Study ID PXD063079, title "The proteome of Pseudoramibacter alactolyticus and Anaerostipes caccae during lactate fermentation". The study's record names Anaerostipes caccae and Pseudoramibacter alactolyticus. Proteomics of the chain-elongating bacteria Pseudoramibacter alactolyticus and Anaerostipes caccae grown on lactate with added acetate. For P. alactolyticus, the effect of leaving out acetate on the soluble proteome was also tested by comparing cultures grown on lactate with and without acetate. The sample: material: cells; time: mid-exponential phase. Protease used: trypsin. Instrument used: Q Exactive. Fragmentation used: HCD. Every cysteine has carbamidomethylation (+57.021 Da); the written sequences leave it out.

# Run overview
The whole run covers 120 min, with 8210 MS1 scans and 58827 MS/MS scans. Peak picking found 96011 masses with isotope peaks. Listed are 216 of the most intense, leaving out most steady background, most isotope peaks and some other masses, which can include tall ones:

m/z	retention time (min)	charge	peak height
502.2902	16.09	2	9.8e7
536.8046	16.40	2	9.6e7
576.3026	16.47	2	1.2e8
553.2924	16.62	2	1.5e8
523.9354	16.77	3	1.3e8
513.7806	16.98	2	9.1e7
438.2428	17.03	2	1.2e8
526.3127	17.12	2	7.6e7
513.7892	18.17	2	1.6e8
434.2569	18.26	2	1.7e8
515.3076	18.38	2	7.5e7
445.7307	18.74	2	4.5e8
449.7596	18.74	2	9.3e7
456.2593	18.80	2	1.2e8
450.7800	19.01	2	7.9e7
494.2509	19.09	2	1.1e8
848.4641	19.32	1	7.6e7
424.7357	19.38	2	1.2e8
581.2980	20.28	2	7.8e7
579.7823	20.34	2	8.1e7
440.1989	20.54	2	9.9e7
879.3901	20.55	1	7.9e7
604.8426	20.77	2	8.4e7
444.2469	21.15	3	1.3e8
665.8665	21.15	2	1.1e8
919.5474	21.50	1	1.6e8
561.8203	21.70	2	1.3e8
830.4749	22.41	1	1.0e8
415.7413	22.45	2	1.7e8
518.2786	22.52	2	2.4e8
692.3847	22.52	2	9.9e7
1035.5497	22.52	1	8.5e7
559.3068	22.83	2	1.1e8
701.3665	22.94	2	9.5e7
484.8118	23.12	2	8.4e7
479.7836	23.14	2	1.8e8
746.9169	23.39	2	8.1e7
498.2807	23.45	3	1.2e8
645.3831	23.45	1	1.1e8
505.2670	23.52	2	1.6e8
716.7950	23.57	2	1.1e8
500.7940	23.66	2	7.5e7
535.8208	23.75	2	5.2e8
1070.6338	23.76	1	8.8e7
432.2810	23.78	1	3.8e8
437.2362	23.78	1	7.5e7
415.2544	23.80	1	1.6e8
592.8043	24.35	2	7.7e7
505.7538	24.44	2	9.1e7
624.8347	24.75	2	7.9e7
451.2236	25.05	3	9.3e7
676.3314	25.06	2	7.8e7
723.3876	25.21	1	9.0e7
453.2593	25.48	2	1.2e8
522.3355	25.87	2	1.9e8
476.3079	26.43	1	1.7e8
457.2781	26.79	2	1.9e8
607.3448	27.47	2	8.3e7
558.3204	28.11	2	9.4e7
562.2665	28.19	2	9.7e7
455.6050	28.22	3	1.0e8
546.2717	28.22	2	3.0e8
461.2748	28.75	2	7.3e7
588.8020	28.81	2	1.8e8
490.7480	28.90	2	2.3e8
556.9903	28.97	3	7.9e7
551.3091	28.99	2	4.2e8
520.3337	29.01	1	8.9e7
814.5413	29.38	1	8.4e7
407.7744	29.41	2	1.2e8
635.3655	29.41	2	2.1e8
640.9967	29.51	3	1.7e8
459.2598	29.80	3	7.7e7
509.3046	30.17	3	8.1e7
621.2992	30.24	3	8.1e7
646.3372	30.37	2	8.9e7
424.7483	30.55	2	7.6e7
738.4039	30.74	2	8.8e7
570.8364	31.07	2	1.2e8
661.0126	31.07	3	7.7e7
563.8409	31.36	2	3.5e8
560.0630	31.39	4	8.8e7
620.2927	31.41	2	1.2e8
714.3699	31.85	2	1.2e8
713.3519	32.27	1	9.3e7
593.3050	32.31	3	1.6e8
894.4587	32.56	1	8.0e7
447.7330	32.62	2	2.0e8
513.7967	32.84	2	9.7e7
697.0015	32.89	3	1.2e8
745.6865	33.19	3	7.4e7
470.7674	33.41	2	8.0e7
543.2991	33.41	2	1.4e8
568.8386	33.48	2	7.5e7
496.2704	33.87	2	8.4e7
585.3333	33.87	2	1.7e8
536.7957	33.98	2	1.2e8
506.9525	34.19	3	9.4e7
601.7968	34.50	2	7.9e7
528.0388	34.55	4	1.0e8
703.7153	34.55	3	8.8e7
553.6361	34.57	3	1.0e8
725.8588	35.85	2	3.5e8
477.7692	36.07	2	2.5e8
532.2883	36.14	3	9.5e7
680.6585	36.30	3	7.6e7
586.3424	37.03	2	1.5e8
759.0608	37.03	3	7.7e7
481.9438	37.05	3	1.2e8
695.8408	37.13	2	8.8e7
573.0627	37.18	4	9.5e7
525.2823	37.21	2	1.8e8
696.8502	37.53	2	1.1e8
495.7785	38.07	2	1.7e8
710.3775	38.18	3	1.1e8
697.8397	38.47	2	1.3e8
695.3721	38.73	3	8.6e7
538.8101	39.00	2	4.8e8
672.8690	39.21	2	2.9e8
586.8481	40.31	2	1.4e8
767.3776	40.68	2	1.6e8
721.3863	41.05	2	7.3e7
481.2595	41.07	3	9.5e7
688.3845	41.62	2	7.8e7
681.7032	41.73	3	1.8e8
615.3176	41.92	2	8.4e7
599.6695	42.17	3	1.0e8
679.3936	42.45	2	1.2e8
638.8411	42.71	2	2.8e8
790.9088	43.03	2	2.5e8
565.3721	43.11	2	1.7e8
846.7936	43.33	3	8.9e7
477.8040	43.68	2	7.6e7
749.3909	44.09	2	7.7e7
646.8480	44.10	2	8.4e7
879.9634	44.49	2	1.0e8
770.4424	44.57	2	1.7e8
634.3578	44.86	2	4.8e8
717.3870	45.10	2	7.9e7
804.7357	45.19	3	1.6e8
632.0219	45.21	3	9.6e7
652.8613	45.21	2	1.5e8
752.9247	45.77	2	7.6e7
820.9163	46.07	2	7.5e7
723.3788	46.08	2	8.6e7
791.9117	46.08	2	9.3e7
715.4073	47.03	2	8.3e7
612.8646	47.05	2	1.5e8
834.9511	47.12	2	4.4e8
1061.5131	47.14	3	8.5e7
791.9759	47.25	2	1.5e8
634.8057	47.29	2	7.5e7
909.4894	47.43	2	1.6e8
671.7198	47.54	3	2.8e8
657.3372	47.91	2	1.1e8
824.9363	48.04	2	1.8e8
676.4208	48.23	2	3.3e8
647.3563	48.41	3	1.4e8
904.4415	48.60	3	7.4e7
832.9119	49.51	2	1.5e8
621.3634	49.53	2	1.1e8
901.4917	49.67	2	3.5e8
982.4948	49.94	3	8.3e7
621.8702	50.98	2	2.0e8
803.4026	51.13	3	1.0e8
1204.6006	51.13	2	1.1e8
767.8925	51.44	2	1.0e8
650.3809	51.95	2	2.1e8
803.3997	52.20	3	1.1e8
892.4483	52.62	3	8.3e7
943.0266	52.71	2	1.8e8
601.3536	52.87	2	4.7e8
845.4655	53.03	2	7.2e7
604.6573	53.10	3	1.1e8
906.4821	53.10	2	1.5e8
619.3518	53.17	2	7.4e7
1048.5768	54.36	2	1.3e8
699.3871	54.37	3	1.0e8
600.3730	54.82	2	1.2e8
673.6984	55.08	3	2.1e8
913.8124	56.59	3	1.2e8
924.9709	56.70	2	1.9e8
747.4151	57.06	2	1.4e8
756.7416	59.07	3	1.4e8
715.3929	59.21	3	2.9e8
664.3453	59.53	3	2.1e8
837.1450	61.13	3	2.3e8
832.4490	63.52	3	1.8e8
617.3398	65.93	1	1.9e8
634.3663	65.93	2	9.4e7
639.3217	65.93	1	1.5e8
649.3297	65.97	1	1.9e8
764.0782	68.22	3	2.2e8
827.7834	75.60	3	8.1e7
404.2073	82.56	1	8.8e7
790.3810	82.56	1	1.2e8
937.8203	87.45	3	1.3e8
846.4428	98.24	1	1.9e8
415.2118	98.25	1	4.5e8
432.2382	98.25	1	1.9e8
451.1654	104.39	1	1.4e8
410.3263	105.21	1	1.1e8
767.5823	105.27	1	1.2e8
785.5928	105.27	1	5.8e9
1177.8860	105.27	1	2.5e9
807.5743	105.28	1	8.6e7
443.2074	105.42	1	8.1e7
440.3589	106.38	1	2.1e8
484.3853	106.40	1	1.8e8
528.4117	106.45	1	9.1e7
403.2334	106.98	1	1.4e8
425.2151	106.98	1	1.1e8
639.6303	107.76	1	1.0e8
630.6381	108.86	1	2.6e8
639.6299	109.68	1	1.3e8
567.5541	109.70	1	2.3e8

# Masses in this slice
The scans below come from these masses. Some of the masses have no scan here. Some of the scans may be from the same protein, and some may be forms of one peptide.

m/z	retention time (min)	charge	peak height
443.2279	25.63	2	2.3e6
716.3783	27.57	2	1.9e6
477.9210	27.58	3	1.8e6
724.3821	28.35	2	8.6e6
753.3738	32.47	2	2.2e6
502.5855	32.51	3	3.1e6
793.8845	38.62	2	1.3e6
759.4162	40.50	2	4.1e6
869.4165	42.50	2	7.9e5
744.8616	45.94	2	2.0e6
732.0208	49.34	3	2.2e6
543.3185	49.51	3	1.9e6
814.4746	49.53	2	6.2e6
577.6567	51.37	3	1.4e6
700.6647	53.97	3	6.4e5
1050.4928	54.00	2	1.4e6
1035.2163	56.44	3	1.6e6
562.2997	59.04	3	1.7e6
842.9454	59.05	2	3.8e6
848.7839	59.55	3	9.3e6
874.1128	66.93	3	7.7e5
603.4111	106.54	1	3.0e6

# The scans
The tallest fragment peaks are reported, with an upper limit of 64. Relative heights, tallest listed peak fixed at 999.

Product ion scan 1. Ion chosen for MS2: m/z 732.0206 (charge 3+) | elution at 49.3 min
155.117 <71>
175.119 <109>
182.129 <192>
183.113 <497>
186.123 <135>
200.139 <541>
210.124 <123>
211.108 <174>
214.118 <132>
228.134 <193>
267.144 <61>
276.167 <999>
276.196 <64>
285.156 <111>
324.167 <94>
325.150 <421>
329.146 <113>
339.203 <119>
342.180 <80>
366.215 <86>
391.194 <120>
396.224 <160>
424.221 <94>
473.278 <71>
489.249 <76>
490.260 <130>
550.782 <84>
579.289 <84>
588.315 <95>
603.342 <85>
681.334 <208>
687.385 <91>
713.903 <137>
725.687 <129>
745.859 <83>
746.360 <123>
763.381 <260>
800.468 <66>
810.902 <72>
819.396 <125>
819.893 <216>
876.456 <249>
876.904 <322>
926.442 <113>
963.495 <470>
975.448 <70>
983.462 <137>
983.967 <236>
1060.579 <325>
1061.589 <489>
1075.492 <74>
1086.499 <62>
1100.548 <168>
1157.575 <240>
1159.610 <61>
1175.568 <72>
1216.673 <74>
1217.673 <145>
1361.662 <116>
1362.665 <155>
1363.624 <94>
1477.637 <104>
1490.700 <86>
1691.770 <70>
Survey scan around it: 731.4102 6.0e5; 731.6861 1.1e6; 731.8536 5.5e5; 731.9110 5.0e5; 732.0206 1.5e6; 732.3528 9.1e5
Proposed sequence: QVNVDFEGFGHSLCIVDTR selected as M+1
Match confidence: 0.99
From: GHMP kinase, N-terminal domain protein (ANACAC_01002, B0MBI1, Anaerostipes caccae)
Identified fragments:
ion	m/z
y1	175.119
y2	276.167
y3	391.194
y4	490.260
y5	603.342
y6	763.381
y7	876.456
y8	963.495
y9	1100.548
y9²⁺	550.782
y10	1157.575
y10²⁺	579.289
y12	1361.662
y12²⁺	681.334
y13	1490.700
y13²⁺	745.859
y14²⁺	819.396
y15²⁺	876.904
y16²⁺	926.442
y17²⁺	983.462
b2	228.134
b3	342.180
y6-NH3	746.360
b2-H2O	210.124
b2-NH3	211.108
b3-H2O	324.167
b3-NH3	325.150
b4-NH3	424.221
b10-H2O	1075.492
a2	200.139
p-H2O³⁺	725.687
internal VN-CO	186.123
internal VN	214.118
internal NVD	329.146
y14²⁺ M+1	819.893
y17²⁺ M+1	983.967
y12 M+1	1362.665

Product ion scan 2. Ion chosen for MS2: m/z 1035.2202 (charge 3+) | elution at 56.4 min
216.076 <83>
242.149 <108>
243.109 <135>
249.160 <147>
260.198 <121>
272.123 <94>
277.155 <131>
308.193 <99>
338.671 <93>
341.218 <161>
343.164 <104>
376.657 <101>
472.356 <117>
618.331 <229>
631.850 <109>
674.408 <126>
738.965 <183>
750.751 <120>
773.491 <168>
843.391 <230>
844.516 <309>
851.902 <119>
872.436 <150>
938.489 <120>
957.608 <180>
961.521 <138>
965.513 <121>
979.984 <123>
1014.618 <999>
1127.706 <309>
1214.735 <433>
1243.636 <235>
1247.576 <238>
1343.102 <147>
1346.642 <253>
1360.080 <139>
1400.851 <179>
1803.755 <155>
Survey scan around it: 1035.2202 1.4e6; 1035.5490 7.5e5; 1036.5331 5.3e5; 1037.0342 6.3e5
Proposed sequence: YLQNVYSNHQVNNQSVSIGLAVSDVILK selected as M+1
Match confidence: 0.98
From: GHMP kinase, N-terminal domain protein (ANACAC_01002, B0MBI1, Anaerostipes caccae)
Identified fragments:
ion	m/z
y2	260.198
y4	472.356
y6	674.408
y7	773.491
y8	844.516
y9	957.608
y10	1014.618
y11	1127.706
y12	1214.735
y14	1400.851
b2	277.155
b5	618.331
b10	1247.576
b11	1346.642
b14²⁺	851.902
b14-NH3²⁺	843.391
a2	249.160
internal LQ	242.149
internal QN	243.109
internal GLAV	341.218

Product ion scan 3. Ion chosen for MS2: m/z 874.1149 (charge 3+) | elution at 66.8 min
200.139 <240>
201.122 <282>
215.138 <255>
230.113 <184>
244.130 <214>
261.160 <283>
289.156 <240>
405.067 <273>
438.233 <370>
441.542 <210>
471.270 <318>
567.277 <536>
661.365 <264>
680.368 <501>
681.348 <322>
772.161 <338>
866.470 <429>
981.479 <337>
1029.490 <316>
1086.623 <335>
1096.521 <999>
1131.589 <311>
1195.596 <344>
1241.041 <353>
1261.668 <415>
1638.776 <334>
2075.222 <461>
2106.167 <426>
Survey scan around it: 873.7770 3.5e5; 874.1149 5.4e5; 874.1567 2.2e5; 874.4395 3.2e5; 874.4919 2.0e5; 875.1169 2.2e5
Proposed sequence: EGIYESLLKDIYVDDSVLEYQK selected as M+1
Match confidence: 0.90
From: GHMP kinase, N-terminal domain protein (ANACAC_01002, B0MBI1, Anaerostipes caccae)
Identified fragments:
ion	m/z
y3	438.233
y4	567.277
y5	680.368
y7	866.470
y8	981.479
y9	1096.521
y10	1195.596
b11	1261.668

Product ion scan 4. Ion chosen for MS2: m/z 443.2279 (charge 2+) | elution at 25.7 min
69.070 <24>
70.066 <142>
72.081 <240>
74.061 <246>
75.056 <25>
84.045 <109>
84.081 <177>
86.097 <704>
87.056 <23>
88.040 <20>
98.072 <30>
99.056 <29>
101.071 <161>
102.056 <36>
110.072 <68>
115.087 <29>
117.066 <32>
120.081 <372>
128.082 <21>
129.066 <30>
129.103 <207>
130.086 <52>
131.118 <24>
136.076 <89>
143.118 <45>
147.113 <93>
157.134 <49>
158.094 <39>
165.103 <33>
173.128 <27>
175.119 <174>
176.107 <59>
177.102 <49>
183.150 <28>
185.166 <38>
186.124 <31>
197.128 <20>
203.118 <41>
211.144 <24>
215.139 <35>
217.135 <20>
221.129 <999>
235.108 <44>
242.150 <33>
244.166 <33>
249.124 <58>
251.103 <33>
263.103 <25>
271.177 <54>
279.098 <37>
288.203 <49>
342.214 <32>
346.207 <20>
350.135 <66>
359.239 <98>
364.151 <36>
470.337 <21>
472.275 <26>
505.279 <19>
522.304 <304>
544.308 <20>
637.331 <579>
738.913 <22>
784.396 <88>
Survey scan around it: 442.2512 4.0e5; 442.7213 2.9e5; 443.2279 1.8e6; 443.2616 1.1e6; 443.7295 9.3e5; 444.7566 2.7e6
Proposed sequence: TFDYAIR
Match confidence: 0.99
From: Na/Pi-cotransporter II-like protein (ANACAC_02645, B0MGD4, Anaerostipes caccae)
Identified fragments:
ion	m/z
y1	175.119
y2	288.203
y3	359.239
y4	522.304
y5	637.331
y6	784.396
b2	249.124
b3	364.151
y1-NH3	158.094
y2-NH3	271.177
y3-NH3	342.214
y4-NH3	505.279
a1	74.061
a2	221.129
internal YA	235.108
internal DY-CO	251.103
internal FD	263.103
internal DY	279.098
internal DYA	350.135
L/I immonium	86.097
D immonium	88.040
F immonium	120.081
Y immonium	136.076

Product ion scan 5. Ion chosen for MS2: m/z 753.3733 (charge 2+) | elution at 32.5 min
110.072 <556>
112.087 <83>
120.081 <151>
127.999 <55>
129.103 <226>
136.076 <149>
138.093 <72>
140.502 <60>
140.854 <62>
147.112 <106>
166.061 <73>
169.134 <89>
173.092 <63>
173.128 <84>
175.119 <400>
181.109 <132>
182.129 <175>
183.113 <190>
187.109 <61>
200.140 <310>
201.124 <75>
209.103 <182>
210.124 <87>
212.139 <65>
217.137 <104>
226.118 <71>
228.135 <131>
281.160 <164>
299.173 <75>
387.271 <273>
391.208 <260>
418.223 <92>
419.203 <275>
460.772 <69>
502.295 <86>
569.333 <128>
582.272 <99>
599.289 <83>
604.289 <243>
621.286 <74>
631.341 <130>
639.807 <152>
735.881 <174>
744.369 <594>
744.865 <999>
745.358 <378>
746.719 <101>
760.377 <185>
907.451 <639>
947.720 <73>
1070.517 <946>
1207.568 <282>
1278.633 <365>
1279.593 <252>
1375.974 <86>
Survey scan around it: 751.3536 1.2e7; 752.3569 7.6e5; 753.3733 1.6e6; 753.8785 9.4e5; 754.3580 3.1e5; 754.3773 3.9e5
Proposed sequence: QVAHYFEEDVLR
Match confidence: 0.99
From: GHMP kinase, N-terminal domain protein (ANACAC_01002, B0MBI1, Anaerostipes caccae)
Identified fragments:
ion	m/z
y1	175.119
y3	387.271
y4	502.295
y5	631.341
y6	760.377
y7	907.451
y8	1070.517
y9	1207.568
y9²⁺	604.289
y10	1278.633
y10²⁺	639.807
b2	228.135
b3	299.173
b5	599.289
b2-H2O	210.124
b3-H2O	281.160
b4-H2O	418.223
b4-NH3	419.203
b5-NH3	582.272
a2	200.140
p-H2O²⁺	744.369
p-NH3²⁺	744.865
internal AH-CO	181.109
internal AH	209.103
H immonium	110.072
R-NH3 immonium	112.087
F immonium	120.081
Y immonium	136.076

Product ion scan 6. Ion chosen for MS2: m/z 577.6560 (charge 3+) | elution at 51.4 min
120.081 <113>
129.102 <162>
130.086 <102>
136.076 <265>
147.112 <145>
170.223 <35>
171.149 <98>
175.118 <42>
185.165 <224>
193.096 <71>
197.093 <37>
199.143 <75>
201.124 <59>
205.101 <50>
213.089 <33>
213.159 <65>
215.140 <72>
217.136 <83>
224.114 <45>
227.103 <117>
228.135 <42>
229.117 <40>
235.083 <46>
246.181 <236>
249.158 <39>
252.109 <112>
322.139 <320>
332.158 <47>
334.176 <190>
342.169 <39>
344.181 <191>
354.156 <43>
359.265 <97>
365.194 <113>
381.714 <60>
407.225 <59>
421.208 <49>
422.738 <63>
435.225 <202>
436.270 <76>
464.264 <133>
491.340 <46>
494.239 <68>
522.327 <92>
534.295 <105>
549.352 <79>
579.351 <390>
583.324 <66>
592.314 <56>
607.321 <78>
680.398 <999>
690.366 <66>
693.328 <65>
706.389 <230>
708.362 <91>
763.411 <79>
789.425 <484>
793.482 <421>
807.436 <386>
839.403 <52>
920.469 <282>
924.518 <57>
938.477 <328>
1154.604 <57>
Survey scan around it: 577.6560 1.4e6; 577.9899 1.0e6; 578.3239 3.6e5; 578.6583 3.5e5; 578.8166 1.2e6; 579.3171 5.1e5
Proposed sequence: VINHLETMITGYLVK
Match confidence: 0.99
From: Na/Pi-cotransporter II-like protein (ANACAC_02645, B0MGD4, Anaerostipes caccae)
Identified fragments:
ion	m/z
y1	147.112
y2	246.181
y3	359.265
y4	522.327
y5	579.351
y6	680.398
y7	793.482
y8	924.518
y10	1154.604
b2	213.159
b4	464.264
b6	706.389
b7	807.436
b8	938.477
y1-H2O	129.102
y1-NH3	130.086
b7-H2O	789.425
b8-H2O	920.469
a2	185.165
a4	436.270
internal IT	215.140
internal NH-CO	224.114
internal IN	228.135
internal NH	252.109
internal TGY	322.139
internal GYL	334.176
internal LET	344.181
internal INH	365.194
internal ITGY	435.225
internal NHLE	494.239
Y immonium	136.076

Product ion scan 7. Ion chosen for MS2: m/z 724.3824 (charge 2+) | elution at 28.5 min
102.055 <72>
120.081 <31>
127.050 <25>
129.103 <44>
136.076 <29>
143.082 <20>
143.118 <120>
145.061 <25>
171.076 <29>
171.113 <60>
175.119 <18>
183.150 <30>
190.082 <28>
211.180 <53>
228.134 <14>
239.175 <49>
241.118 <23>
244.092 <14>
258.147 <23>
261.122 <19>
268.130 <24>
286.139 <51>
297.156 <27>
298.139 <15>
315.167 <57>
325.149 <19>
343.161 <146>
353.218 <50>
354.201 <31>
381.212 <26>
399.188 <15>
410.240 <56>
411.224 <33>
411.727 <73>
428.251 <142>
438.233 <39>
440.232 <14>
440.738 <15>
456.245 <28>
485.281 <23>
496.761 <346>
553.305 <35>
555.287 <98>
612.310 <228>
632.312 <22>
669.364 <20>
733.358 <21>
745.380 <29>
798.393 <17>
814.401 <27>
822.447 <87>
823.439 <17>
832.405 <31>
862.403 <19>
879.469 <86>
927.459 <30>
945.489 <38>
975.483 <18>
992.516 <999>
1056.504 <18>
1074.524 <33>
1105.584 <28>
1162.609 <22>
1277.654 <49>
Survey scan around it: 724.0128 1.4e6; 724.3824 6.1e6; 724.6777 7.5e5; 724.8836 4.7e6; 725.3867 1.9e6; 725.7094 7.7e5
Proposed sequence: VNEILDMEIMIK
Match confidence: 0.60
From: ABC transporter, ATP-binding protein (ANACAC_00076, B0M949, Anaerostipes caccae), if the peptide is right
Identified fragments:
ion	m/z
y8	992.516
y8²⁺	496.761
y9²⁺	553.305
b3	343.161
b4	456.245
y1-H2O	129.103
y7-NH3	862.403
y8-NH3	975.483
b3-H2O	325.149
b4-H2O	438.233
a3	315.167
a4	428.251
internal NE	244.092
E immonium	102.055

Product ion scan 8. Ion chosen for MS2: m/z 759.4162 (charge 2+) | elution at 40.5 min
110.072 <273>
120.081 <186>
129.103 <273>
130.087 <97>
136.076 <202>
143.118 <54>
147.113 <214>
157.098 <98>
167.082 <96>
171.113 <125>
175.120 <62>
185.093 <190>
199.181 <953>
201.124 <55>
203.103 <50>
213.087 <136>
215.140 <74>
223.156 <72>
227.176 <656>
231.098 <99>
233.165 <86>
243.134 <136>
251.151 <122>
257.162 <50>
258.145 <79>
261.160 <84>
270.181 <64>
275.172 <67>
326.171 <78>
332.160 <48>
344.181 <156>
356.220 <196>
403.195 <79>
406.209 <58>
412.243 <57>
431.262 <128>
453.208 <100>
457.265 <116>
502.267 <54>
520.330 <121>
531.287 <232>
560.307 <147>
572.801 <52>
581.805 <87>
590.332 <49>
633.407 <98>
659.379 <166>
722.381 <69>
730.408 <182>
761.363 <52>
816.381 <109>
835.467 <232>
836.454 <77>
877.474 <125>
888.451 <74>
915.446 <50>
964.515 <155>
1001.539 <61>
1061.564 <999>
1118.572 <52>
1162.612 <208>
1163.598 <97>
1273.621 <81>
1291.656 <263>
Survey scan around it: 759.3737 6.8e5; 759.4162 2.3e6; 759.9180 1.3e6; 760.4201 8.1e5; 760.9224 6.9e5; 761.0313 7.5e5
Proposed sequence: ILETPSFAVENAVK
Match confidence: 0.99
From: Na/Pi-cotransporter II-like protein (ANACAC_02645, B0MGD4, Anaerostipes caccae)
Identified fragments:
ion	m/z
y1	147.113
y4	431.262
y5	560.307
y6	659.379
y7	730.408
y8	877.474
y9	964.515
y10	1061.564
y10²⁺	531.287
y11	1162.612
y11²⁺	581.805
y12	1291.656
b2	227.176
b3	356.220
b4	457.265
y1-H2O	129.103
y1-NH3	130.087
y11-H2O²⁺	572.801
y12-H2O	1273.621
a2	199.181
internal AV-CO	143.118
internal PS-CO	157.098
internal PS-H2O	167.082
internal AV	171.113
internal PS	185.093
internal ET-CO	203.103
internal ET-H2O	213.087
internal LE-CO	215.140
internal ET	231.098
internal LE	243.134
internal LET-H2O	326.171
internal PSF	332.160
internal LET	344.181
internal PSFA	403.195
internal PSFAV	502.267
F immonium	120.081

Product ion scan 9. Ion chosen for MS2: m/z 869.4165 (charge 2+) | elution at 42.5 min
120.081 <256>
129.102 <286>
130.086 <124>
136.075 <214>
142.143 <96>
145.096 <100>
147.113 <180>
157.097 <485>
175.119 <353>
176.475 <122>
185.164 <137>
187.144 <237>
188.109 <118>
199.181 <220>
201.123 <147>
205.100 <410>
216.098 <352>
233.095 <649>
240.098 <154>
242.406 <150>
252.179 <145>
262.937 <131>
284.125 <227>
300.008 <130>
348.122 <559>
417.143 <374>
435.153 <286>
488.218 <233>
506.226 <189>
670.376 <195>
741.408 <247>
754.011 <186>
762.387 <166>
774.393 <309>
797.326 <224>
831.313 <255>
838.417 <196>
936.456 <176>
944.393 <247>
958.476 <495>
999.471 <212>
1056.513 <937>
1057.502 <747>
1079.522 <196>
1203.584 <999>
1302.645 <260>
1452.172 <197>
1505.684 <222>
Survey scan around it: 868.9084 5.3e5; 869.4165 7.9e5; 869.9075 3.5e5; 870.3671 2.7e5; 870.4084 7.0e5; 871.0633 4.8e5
Proposed sequence: TMDSVFGEEACHILK selected as M+1
Match confidence: 0.90
From: GHMP kinase, N-terminal domain protein (ANACAC_01002, B0MBI1, Anaerostipes caccae)
Identified fragments:
ion	m/z
y1	147.113
y5	670.376
y6	741.408
y9	1056.513
y10	1203.584
y11	1302.645
b2	233.095
b3	348.122
b4	435.153
y1-H2O	129.102
y1-NH3	130.086
b4-H2O	417.143
a2	205.100
F immonium	120.081

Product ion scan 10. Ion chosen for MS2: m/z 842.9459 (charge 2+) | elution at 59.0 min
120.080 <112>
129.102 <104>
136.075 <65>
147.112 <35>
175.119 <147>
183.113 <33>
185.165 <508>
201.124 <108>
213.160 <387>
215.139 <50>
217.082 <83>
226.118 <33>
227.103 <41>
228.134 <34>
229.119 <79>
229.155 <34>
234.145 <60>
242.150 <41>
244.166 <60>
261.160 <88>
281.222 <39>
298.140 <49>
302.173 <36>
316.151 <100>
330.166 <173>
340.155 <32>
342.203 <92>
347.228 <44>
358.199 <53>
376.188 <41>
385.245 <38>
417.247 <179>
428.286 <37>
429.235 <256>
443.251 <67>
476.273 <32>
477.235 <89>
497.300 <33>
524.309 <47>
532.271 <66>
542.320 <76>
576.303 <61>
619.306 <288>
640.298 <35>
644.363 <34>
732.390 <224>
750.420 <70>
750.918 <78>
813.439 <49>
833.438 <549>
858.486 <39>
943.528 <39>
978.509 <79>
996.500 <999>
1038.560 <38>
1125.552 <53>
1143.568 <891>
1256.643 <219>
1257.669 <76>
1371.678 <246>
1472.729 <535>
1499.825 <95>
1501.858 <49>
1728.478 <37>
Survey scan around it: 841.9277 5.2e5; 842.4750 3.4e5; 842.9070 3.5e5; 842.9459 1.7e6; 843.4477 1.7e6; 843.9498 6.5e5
Proposed sequence: IVTDLFYTISDIER
Match confidence: 0.99
From: Na/Pi-cotransporter II-like protein (ANACAC_02645, B0MGD4, Anaerostipes caccae)
Identified fragments:
ion	m/z
y1	175.119
y3	417.247
y4	532.271
y5	619.306
y6	732.390
y7	833.438
y8	996.500
y9	1143.568
y10	1256.643
y11	1371.678
y12	1472.729
b2	213.160
b4	429.235
b5	542.320
y9-H2O	1125.552
b5-H2O	524.309
a2	185.165
internal VT-H2O	183.113
internal VT	201.124
internal TI	215.139
internal TD	217.082
internal DL	229.119
internal LF	261.160
internal VTD-H2O	298.140
internal TIS	302.173
internal VTD	316.151
internal TDL	330.166
internal DLF	376.188
internal TDLF	477.235
F immonium	120.080
Y immonium	136.075

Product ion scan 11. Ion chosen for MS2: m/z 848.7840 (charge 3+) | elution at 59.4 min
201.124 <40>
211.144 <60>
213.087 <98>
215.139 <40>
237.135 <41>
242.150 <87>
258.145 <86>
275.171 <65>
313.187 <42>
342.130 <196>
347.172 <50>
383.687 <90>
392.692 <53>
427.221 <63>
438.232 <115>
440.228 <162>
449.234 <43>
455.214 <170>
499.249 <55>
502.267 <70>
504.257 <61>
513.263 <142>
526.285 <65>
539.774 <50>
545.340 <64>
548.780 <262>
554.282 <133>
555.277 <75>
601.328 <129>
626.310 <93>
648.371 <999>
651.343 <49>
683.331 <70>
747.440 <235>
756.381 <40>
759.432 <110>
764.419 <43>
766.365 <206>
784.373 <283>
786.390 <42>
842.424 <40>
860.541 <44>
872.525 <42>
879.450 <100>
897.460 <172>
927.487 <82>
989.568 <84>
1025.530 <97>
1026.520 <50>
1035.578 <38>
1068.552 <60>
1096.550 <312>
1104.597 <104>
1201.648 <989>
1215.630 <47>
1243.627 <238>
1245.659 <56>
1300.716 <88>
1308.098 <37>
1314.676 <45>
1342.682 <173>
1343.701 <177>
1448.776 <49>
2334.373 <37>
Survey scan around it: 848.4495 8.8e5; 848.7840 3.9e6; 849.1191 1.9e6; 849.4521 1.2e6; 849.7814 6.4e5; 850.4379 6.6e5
Proposed sequence: VHGGGFAGTIQAFVPDEIVPLYQK selected as M+1
Match confidence: 0.99
From: GHMP kinase, N-terminal domain protein (ANACAC_01002, B0MBI1, Anaerostipes caccae)
Identified fragments:
ion	m/z
y2	275.171
y3	438.232
y5	648.371
y6	747.440
y8	989.568
y9	1104.597
y10	1201.648
y10²⁺	601.328
y11	1300.716
b2	237.135
b6	555.277
b7	626.310
b8	683.331
b9	784.373
b9²⁺	392.692
b10	897.460
b10²⁺	449.234
b11	1025.530
b11²⁺	513.263
b12	1096.550
b12²⁺	548.780
b13	1243.627
b14	1342.682
b17²⁺	842.424
y2-NH3	258.145
b9-H2O	766.365
b9-H2O²⁺	383.687
b10-H2O	879.450
b10-H2O²⁺	440.228
b11-H2O²⁺	504.257
b12-H2O²⁺	539.774
a9	756.381
a13	1215.630
internal PL	211.144
internal PD	213.087
internal TI	215.139
internal IQ	242.150
internal IQA	313.187
internal PDE	342.130
internal QAF	347.172
internal PDEI	455.214
internal PLYQ	502.267
internal PDEIV	554.282

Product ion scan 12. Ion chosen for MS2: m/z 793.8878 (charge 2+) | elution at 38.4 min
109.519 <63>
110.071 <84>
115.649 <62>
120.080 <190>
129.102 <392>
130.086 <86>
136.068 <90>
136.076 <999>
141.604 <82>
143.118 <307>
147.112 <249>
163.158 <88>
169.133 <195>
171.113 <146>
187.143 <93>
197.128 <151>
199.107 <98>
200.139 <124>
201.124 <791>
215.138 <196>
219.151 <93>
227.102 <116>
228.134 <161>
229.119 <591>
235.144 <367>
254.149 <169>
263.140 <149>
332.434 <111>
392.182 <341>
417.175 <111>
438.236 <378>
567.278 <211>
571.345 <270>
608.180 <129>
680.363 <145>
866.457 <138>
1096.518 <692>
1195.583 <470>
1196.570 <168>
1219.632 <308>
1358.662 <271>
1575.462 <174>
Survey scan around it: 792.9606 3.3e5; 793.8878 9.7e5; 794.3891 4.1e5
Proposed sequence: DIYVDDSVLEYQK
Match confidence: 0.99
From: GHMP kinase, N-terminal domain protein (ANACAC_01002, B0MBI1, Anaerostipes caccae)
Identified fragments:
ion	m/z
y1	147.112
y3	438.236
y4	567.278
y5	680.363
y7	866.457
y9	1096.518
y10	1195.583
y11	1358.662
b2	229.119
b3	392.182
y1-H2O	129.102
y1-NH3	130.086
a2	201.124
internal YV-CO	235.144
internal YV	263.140
Y immonium	136.076

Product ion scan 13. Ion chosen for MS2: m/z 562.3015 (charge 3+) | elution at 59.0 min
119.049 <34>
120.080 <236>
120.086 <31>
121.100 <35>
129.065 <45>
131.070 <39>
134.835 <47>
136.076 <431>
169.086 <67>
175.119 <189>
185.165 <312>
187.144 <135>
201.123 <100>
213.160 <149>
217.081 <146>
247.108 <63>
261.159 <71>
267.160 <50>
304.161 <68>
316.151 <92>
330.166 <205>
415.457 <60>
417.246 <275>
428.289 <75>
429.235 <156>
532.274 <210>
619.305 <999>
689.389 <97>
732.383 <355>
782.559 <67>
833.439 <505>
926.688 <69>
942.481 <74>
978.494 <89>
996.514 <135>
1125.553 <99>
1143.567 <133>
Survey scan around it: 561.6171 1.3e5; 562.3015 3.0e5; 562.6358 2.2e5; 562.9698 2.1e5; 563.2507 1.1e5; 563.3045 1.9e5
Same neutral mass as scan 10, at another charge and at about the same time. Recurring here: that scan's b4, y1, y3, y4, y5, y6, y7 and y9.
Proposed sequence: IVTDLFYTISDIER
Match confidence: 0.99
From: Na/Pi-cotransporter II-like protein (ANACAC_02645, B0MGD4, Anaerostipes caccae)
Identified fragments:
ion	m/z
y1	175.119
y2	304.161
y3	417.246
y4	532.274
y5	619.305
y6	732.383
y7	833.439
y9	1143.567
b2	213.160
b4	429.235
b6	689.389
y8-H2O	978.494
y9-H2O	1125.553
a2	185.165
internal VT	201.123
internal TD	217.081
internal LF	261.159
internal VTD	316.151
internal TDL	330.166
F immonium	120.080
Y immonium	136.076

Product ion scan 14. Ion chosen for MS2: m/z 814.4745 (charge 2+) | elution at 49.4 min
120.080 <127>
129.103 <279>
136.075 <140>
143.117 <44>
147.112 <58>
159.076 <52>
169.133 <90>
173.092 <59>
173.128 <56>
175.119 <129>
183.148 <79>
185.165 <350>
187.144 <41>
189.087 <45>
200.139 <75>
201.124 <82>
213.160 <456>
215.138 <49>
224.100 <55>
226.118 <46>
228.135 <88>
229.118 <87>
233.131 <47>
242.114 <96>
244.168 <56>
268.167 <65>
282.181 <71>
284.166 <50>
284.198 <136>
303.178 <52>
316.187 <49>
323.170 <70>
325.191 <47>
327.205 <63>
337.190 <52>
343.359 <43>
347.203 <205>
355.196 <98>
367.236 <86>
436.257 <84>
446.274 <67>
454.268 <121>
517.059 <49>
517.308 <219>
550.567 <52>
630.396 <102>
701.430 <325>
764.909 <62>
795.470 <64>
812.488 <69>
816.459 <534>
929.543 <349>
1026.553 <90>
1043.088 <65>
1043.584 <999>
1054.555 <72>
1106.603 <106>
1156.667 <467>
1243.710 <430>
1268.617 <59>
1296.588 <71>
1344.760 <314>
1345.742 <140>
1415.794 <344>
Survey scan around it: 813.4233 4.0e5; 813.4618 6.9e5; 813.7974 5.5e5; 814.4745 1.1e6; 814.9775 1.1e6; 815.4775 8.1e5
Proposed sequence: VLATSINLDAIAVTAR
Match confidence: 0.99
From: GHMP kinase, N-terminal domain protein (ANACAC_01002, B0MBI1, Anaerostipes caccae)
Identified fragments:
ion	m/z
y1	175.119
y3	347.203
y4	446.274
y5	517.308
y6	630.396
y7	701.430
y8	816.459
y9	929.543
y10	1043.584
y11	1156.667
y12	1243.710
y13	1344.760
y14	1415.794
b2	213.160
b3	284.198
b8	812.488
y10-NH3	1026.553
b4-H2O	367.236
b5-H2O	454.268
b8-NH3	795.470
a2	185.165
internal AT	173.092
internal SI-CO	173.128
internal TS	189.087
internal IN-CO	200.139
internal SI	201.124
internal IN	228.135
internal LD	229.118

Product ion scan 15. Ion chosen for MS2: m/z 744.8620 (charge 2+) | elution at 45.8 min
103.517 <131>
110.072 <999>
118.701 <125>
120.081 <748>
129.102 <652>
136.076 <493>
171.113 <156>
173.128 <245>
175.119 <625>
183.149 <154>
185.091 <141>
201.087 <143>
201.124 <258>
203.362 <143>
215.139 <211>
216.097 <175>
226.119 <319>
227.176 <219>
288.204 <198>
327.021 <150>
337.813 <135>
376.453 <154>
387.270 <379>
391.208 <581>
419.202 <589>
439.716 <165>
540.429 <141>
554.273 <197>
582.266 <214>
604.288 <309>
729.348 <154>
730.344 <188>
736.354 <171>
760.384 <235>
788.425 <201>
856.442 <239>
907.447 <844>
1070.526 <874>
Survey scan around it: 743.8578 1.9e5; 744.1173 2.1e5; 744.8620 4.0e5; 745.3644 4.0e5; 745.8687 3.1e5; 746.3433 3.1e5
Compared with scan 5, this peptide measures about 17.02 Da lighter. The peaks in common include that scan's y1, y3, y6, y7, y8 and y9²⁺. Moved by the same mass: scan 5's b5 to 582.266.
Proposed sequence: [Gln->pyro-Glu]-QVAHYFEEDVLR
Match confidence: 0.99
From: GHMP kinase, N-terminal domain protein (ANACAC_01002, B0MBI1, Anaerostipes caccae)
Identified fragments:
ion	m/z
y1	175.119
y2	288.204
y3	387.270
y6	760.384
y7	907.447
y8	1070.526
y9²⁺	604.288
b4	419.202
b5	582.266
b6	729.348
a4	391.208
a5	554.273
p-NH3²⁺	736.354
internal VA	171.113
H immonium	110.072
F immonium	120.081
Y immonium	136.076

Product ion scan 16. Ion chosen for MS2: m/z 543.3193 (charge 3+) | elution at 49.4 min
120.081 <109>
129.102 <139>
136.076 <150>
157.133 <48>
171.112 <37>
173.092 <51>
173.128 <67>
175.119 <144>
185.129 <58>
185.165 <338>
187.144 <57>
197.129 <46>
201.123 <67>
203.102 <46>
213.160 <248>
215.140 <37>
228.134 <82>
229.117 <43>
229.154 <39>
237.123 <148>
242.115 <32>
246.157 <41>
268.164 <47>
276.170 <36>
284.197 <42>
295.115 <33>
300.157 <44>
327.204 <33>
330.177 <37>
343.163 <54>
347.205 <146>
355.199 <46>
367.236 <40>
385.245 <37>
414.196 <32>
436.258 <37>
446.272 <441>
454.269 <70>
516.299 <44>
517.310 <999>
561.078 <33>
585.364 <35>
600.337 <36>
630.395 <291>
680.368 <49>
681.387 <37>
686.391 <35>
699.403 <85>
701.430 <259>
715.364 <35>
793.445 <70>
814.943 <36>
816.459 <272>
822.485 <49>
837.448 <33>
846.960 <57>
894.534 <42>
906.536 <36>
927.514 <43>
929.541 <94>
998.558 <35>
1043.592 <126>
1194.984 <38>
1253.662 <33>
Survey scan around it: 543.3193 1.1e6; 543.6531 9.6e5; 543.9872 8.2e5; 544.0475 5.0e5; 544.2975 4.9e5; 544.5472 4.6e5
The same neutral mass as scan 14, at another charge and at about the same time. Shared peaks include that scan's y3, y4, y5, y6, y7, y8, y9 and y10.
Proposed sequence: VLATSINLDAIAVTAR
Match confidence: 0.99
From: GHMP kinase, N-terminal domain protein (ANACAC_01002, B0MBI1, Anaerostipes caccae)
Identified fragments:
ion	m/z
y1	175.119
y2	246.157
y3	347.205
y4	446.272
y5	517.310
y6	630.395
y7	701.430
y8	816.459
y9	929.541
y10	1043.592
b2	213.160
b3	284.197
b4	385.245
b6	585.364
b7	699.403
b9	927.514
b10	998.558
y3-NH3	330.177
b4-H2O	367.236
b5-H2O	454.269
b7-H2O	681.387
a2	185.165
internal LA-CO	157.133
internal AV	171.112
internal AT	173.092
internal SI-CO	173.128
internal LA	185.129
internal SI	201.123
internal IN	228.134
internal LD	229.117
internal LDA	300.157
internal NLD	343.163
internal NLDA	414.196

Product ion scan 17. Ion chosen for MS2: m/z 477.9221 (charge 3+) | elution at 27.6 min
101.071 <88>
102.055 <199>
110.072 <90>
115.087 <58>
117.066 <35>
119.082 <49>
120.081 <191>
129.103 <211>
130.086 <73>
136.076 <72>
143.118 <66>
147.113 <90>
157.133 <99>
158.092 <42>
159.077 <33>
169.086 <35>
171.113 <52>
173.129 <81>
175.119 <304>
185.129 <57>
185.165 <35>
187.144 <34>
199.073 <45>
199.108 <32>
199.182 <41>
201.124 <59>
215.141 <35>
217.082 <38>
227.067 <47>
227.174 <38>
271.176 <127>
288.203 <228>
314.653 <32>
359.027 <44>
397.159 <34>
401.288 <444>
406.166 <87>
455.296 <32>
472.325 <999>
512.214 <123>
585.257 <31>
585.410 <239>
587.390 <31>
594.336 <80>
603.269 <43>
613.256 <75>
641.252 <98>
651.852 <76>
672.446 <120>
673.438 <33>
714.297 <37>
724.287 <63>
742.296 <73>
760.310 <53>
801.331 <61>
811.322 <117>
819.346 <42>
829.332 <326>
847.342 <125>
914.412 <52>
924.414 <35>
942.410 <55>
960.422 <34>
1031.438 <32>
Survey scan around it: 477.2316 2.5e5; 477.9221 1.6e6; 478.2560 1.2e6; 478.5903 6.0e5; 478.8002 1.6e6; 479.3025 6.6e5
Proposed sequence: EDERETSLALIR
Match confidence: 0.99
From: GHMP kinase, N-terminal domain protein (ANACAC_01002, B0MBI1, Anaerostipes caccae)
Identified fragments:
ion	m/z
y1	175.119
y2	288.203
y3	401.288
y4	472.325
y5	585.410
y6	672.446
y10²⁺	594.336
y11²⁺	651.852
b6	760.310
b7	847.342
b8	960.422
y1-NH3	158.092
y2-NH3	271.176
y4-NH3	455.296
b2-H2O	227.067
b4-H2O	512.214
b5-H2O	641.252
b6-H2O	742.296
b7-H2O	829.332
b8-H2O	942.410
a1	102.055
a2	217.082
a7	819.346
internal LA-CO	157.133
internal SL-CO	173.129
internal LA	185.129
internal LI-CO	199.182
internal SL	201.124
internal LI	227.174

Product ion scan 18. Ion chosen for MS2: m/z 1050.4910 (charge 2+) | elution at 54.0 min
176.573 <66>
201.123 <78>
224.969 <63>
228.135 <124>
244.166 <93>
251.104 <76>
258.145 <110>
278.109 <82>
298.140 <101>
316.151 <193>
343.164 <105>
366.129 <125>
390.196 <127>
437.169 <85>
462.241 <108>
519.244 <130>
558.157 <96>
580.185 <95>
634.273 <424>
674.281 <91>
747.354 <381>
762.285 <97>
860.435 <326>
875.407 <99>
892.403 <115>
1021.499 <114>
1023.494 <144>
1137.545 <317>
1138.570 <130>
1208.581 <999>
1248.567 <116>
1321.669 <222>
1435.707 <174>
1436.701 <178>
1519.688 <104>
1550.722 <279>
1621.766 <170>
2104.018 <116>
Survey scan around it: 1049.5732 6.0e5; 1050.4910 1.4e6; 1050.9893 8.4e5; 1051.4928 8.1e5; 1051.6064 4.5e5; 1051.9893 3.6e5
Proposed sequence: ISDYADNIANYIIDENEK
Match confidence: 0.99
From: Na/Pi-cotransporter II-like protein (ANACAC_02645, B0MGD4, Anaerostipes caccae)
Identified fragments:
ion	m/z
y3	390.196
y4	519.244
y5	634.273
y6	747.354
y7	860.435
y8	1023.494
y9	1137.545
y10	1208.581
y11	1321.669
y12	1435.707
y13	1550.722
y14	1621.766
b2	201.123
b3	316.151
b8	892.403
y2-H2O	258.145
b3-H2O	298.140
b7-NH3	762.285
internal NI	228.135
internal DNI	343.164
internal SDY	366.129
internal SDYA	437.169
y12 M+1	1436.701

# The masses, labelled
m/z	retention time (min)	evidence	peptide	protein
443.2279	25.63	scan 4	TFDYAIR	Na/Pi-cotransporter II-like protein (B0MGD4)
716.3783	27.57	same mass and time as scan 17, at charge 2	EDERETSLALIR	GHMP kinase, N-terminal domain protein (B0MBI1)
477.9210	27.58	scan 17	EDERETSLALIR	GHMP kinase, N-terminal domain protein (B0MBI1)
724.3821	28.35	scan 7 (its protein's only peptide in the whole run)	VNEILDMEIMIK (uncertain)	ABC transporter, ATP-binding protein (B0M949), if the peptide is right (rests on one peptide)
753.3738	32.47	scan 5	QVAHYFEEDVLR	GHMP kinase, N-terminal domain protein (B0MBI1)
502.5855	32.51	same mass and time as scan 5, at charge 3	QVAHYFEEDVLR	GHMP kinase, N-terminal domain protein (B0MBI1)
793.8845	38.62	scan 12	DIYVDDSVLEYQK	GHMP kinase, N-terminal domain protein (B0MBI1)
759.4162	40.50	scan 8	ILETPSFAVENAVK	Na/Pi-cotransporter II-like protein (B0MGD4)
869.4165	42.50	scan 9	TMDSVFGEEACHILK selected as M+1	GHMP kinase, N-terminal domain protein (B0MBI1)
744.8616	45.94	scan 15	[Gln->pyro-Glu]-QVAHYFEEDVLR	GHMP kinase, N-terminal domain protein (B0MBI1)
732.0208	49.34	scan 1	QVNVDFEGFGHSLCIVDTR selected as M+1	GHMP kinase, N-terminal domain protein (B0MBI1)
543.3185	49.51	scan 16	VLATSINLDAIAVTAR	GHMP kinase, N-terminal domain protein (B0MBI1)
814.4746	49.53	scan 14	VLATSINLDAIAVTAR	GHMP kinase, N-terminal domain protein (B0MBI1)
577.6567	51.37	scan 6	VINHLETMITGYLVK	Na/Pi-cotransporter II-like protein (B0MGD4)
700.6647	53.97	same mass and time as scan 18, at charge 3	ISDYADNIANYIIDENEK	Na/Pi-cotransporter II-like protein (B0MGD4)
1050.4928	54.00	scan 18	ISDYADNIANYIIDENEK	Na/Pi-cotransporter II-like protein (B0MGD4)
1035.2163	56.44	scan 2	YLQNVYSNHQVNNQSVSIGLAVSDVILK selected as M+1	GHMP kinase, N-terminal domain protein (B0MBI1)
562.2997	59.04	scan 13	IVTDLFYTISDIER	Na/Pi-cotransporter II-like protein (B0MGD4)
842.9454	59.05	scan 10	IVTDLFYTISDIER	Na/Pi-cotransporter II-like protein (B0MGD4)
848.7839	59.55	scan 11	VHGGGFAGTIQAFVPDEIVPLYQK selected as M+1	GHMP kinase, N-terminal domain protein (B0MBI1)
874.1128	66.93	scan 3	EGIYESLLKDIYVDDSVLEYQK selected as M+1	GHMP kinase, N-terminal domain protein (B0MBI1)
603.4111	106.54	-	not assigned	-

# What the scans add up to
- Scans 1, 2, 3, 5, 9, 11, 12, 14, 15, 16 and 17: 9 peptides of GHMP kinase, N-terminal domain protein (ANACAC_01002, B0MBI1, Anaerostipes caccae). These scans cover residues 13-34, 76-91, 118-129, 231-249, 268-279, 344-371 and 378-416 of its 426 residues.
- Scans 4, 6, 8, 10, 13 and 18: 5 peptides of Na/Pi-cotransporter II-like protein (ANACAC_02645, B0MGD4, Anaerostipes caccae). These scans cover residues 352-365, 404-418, 431-444, 484-490 and 548-565 of its 565 residues.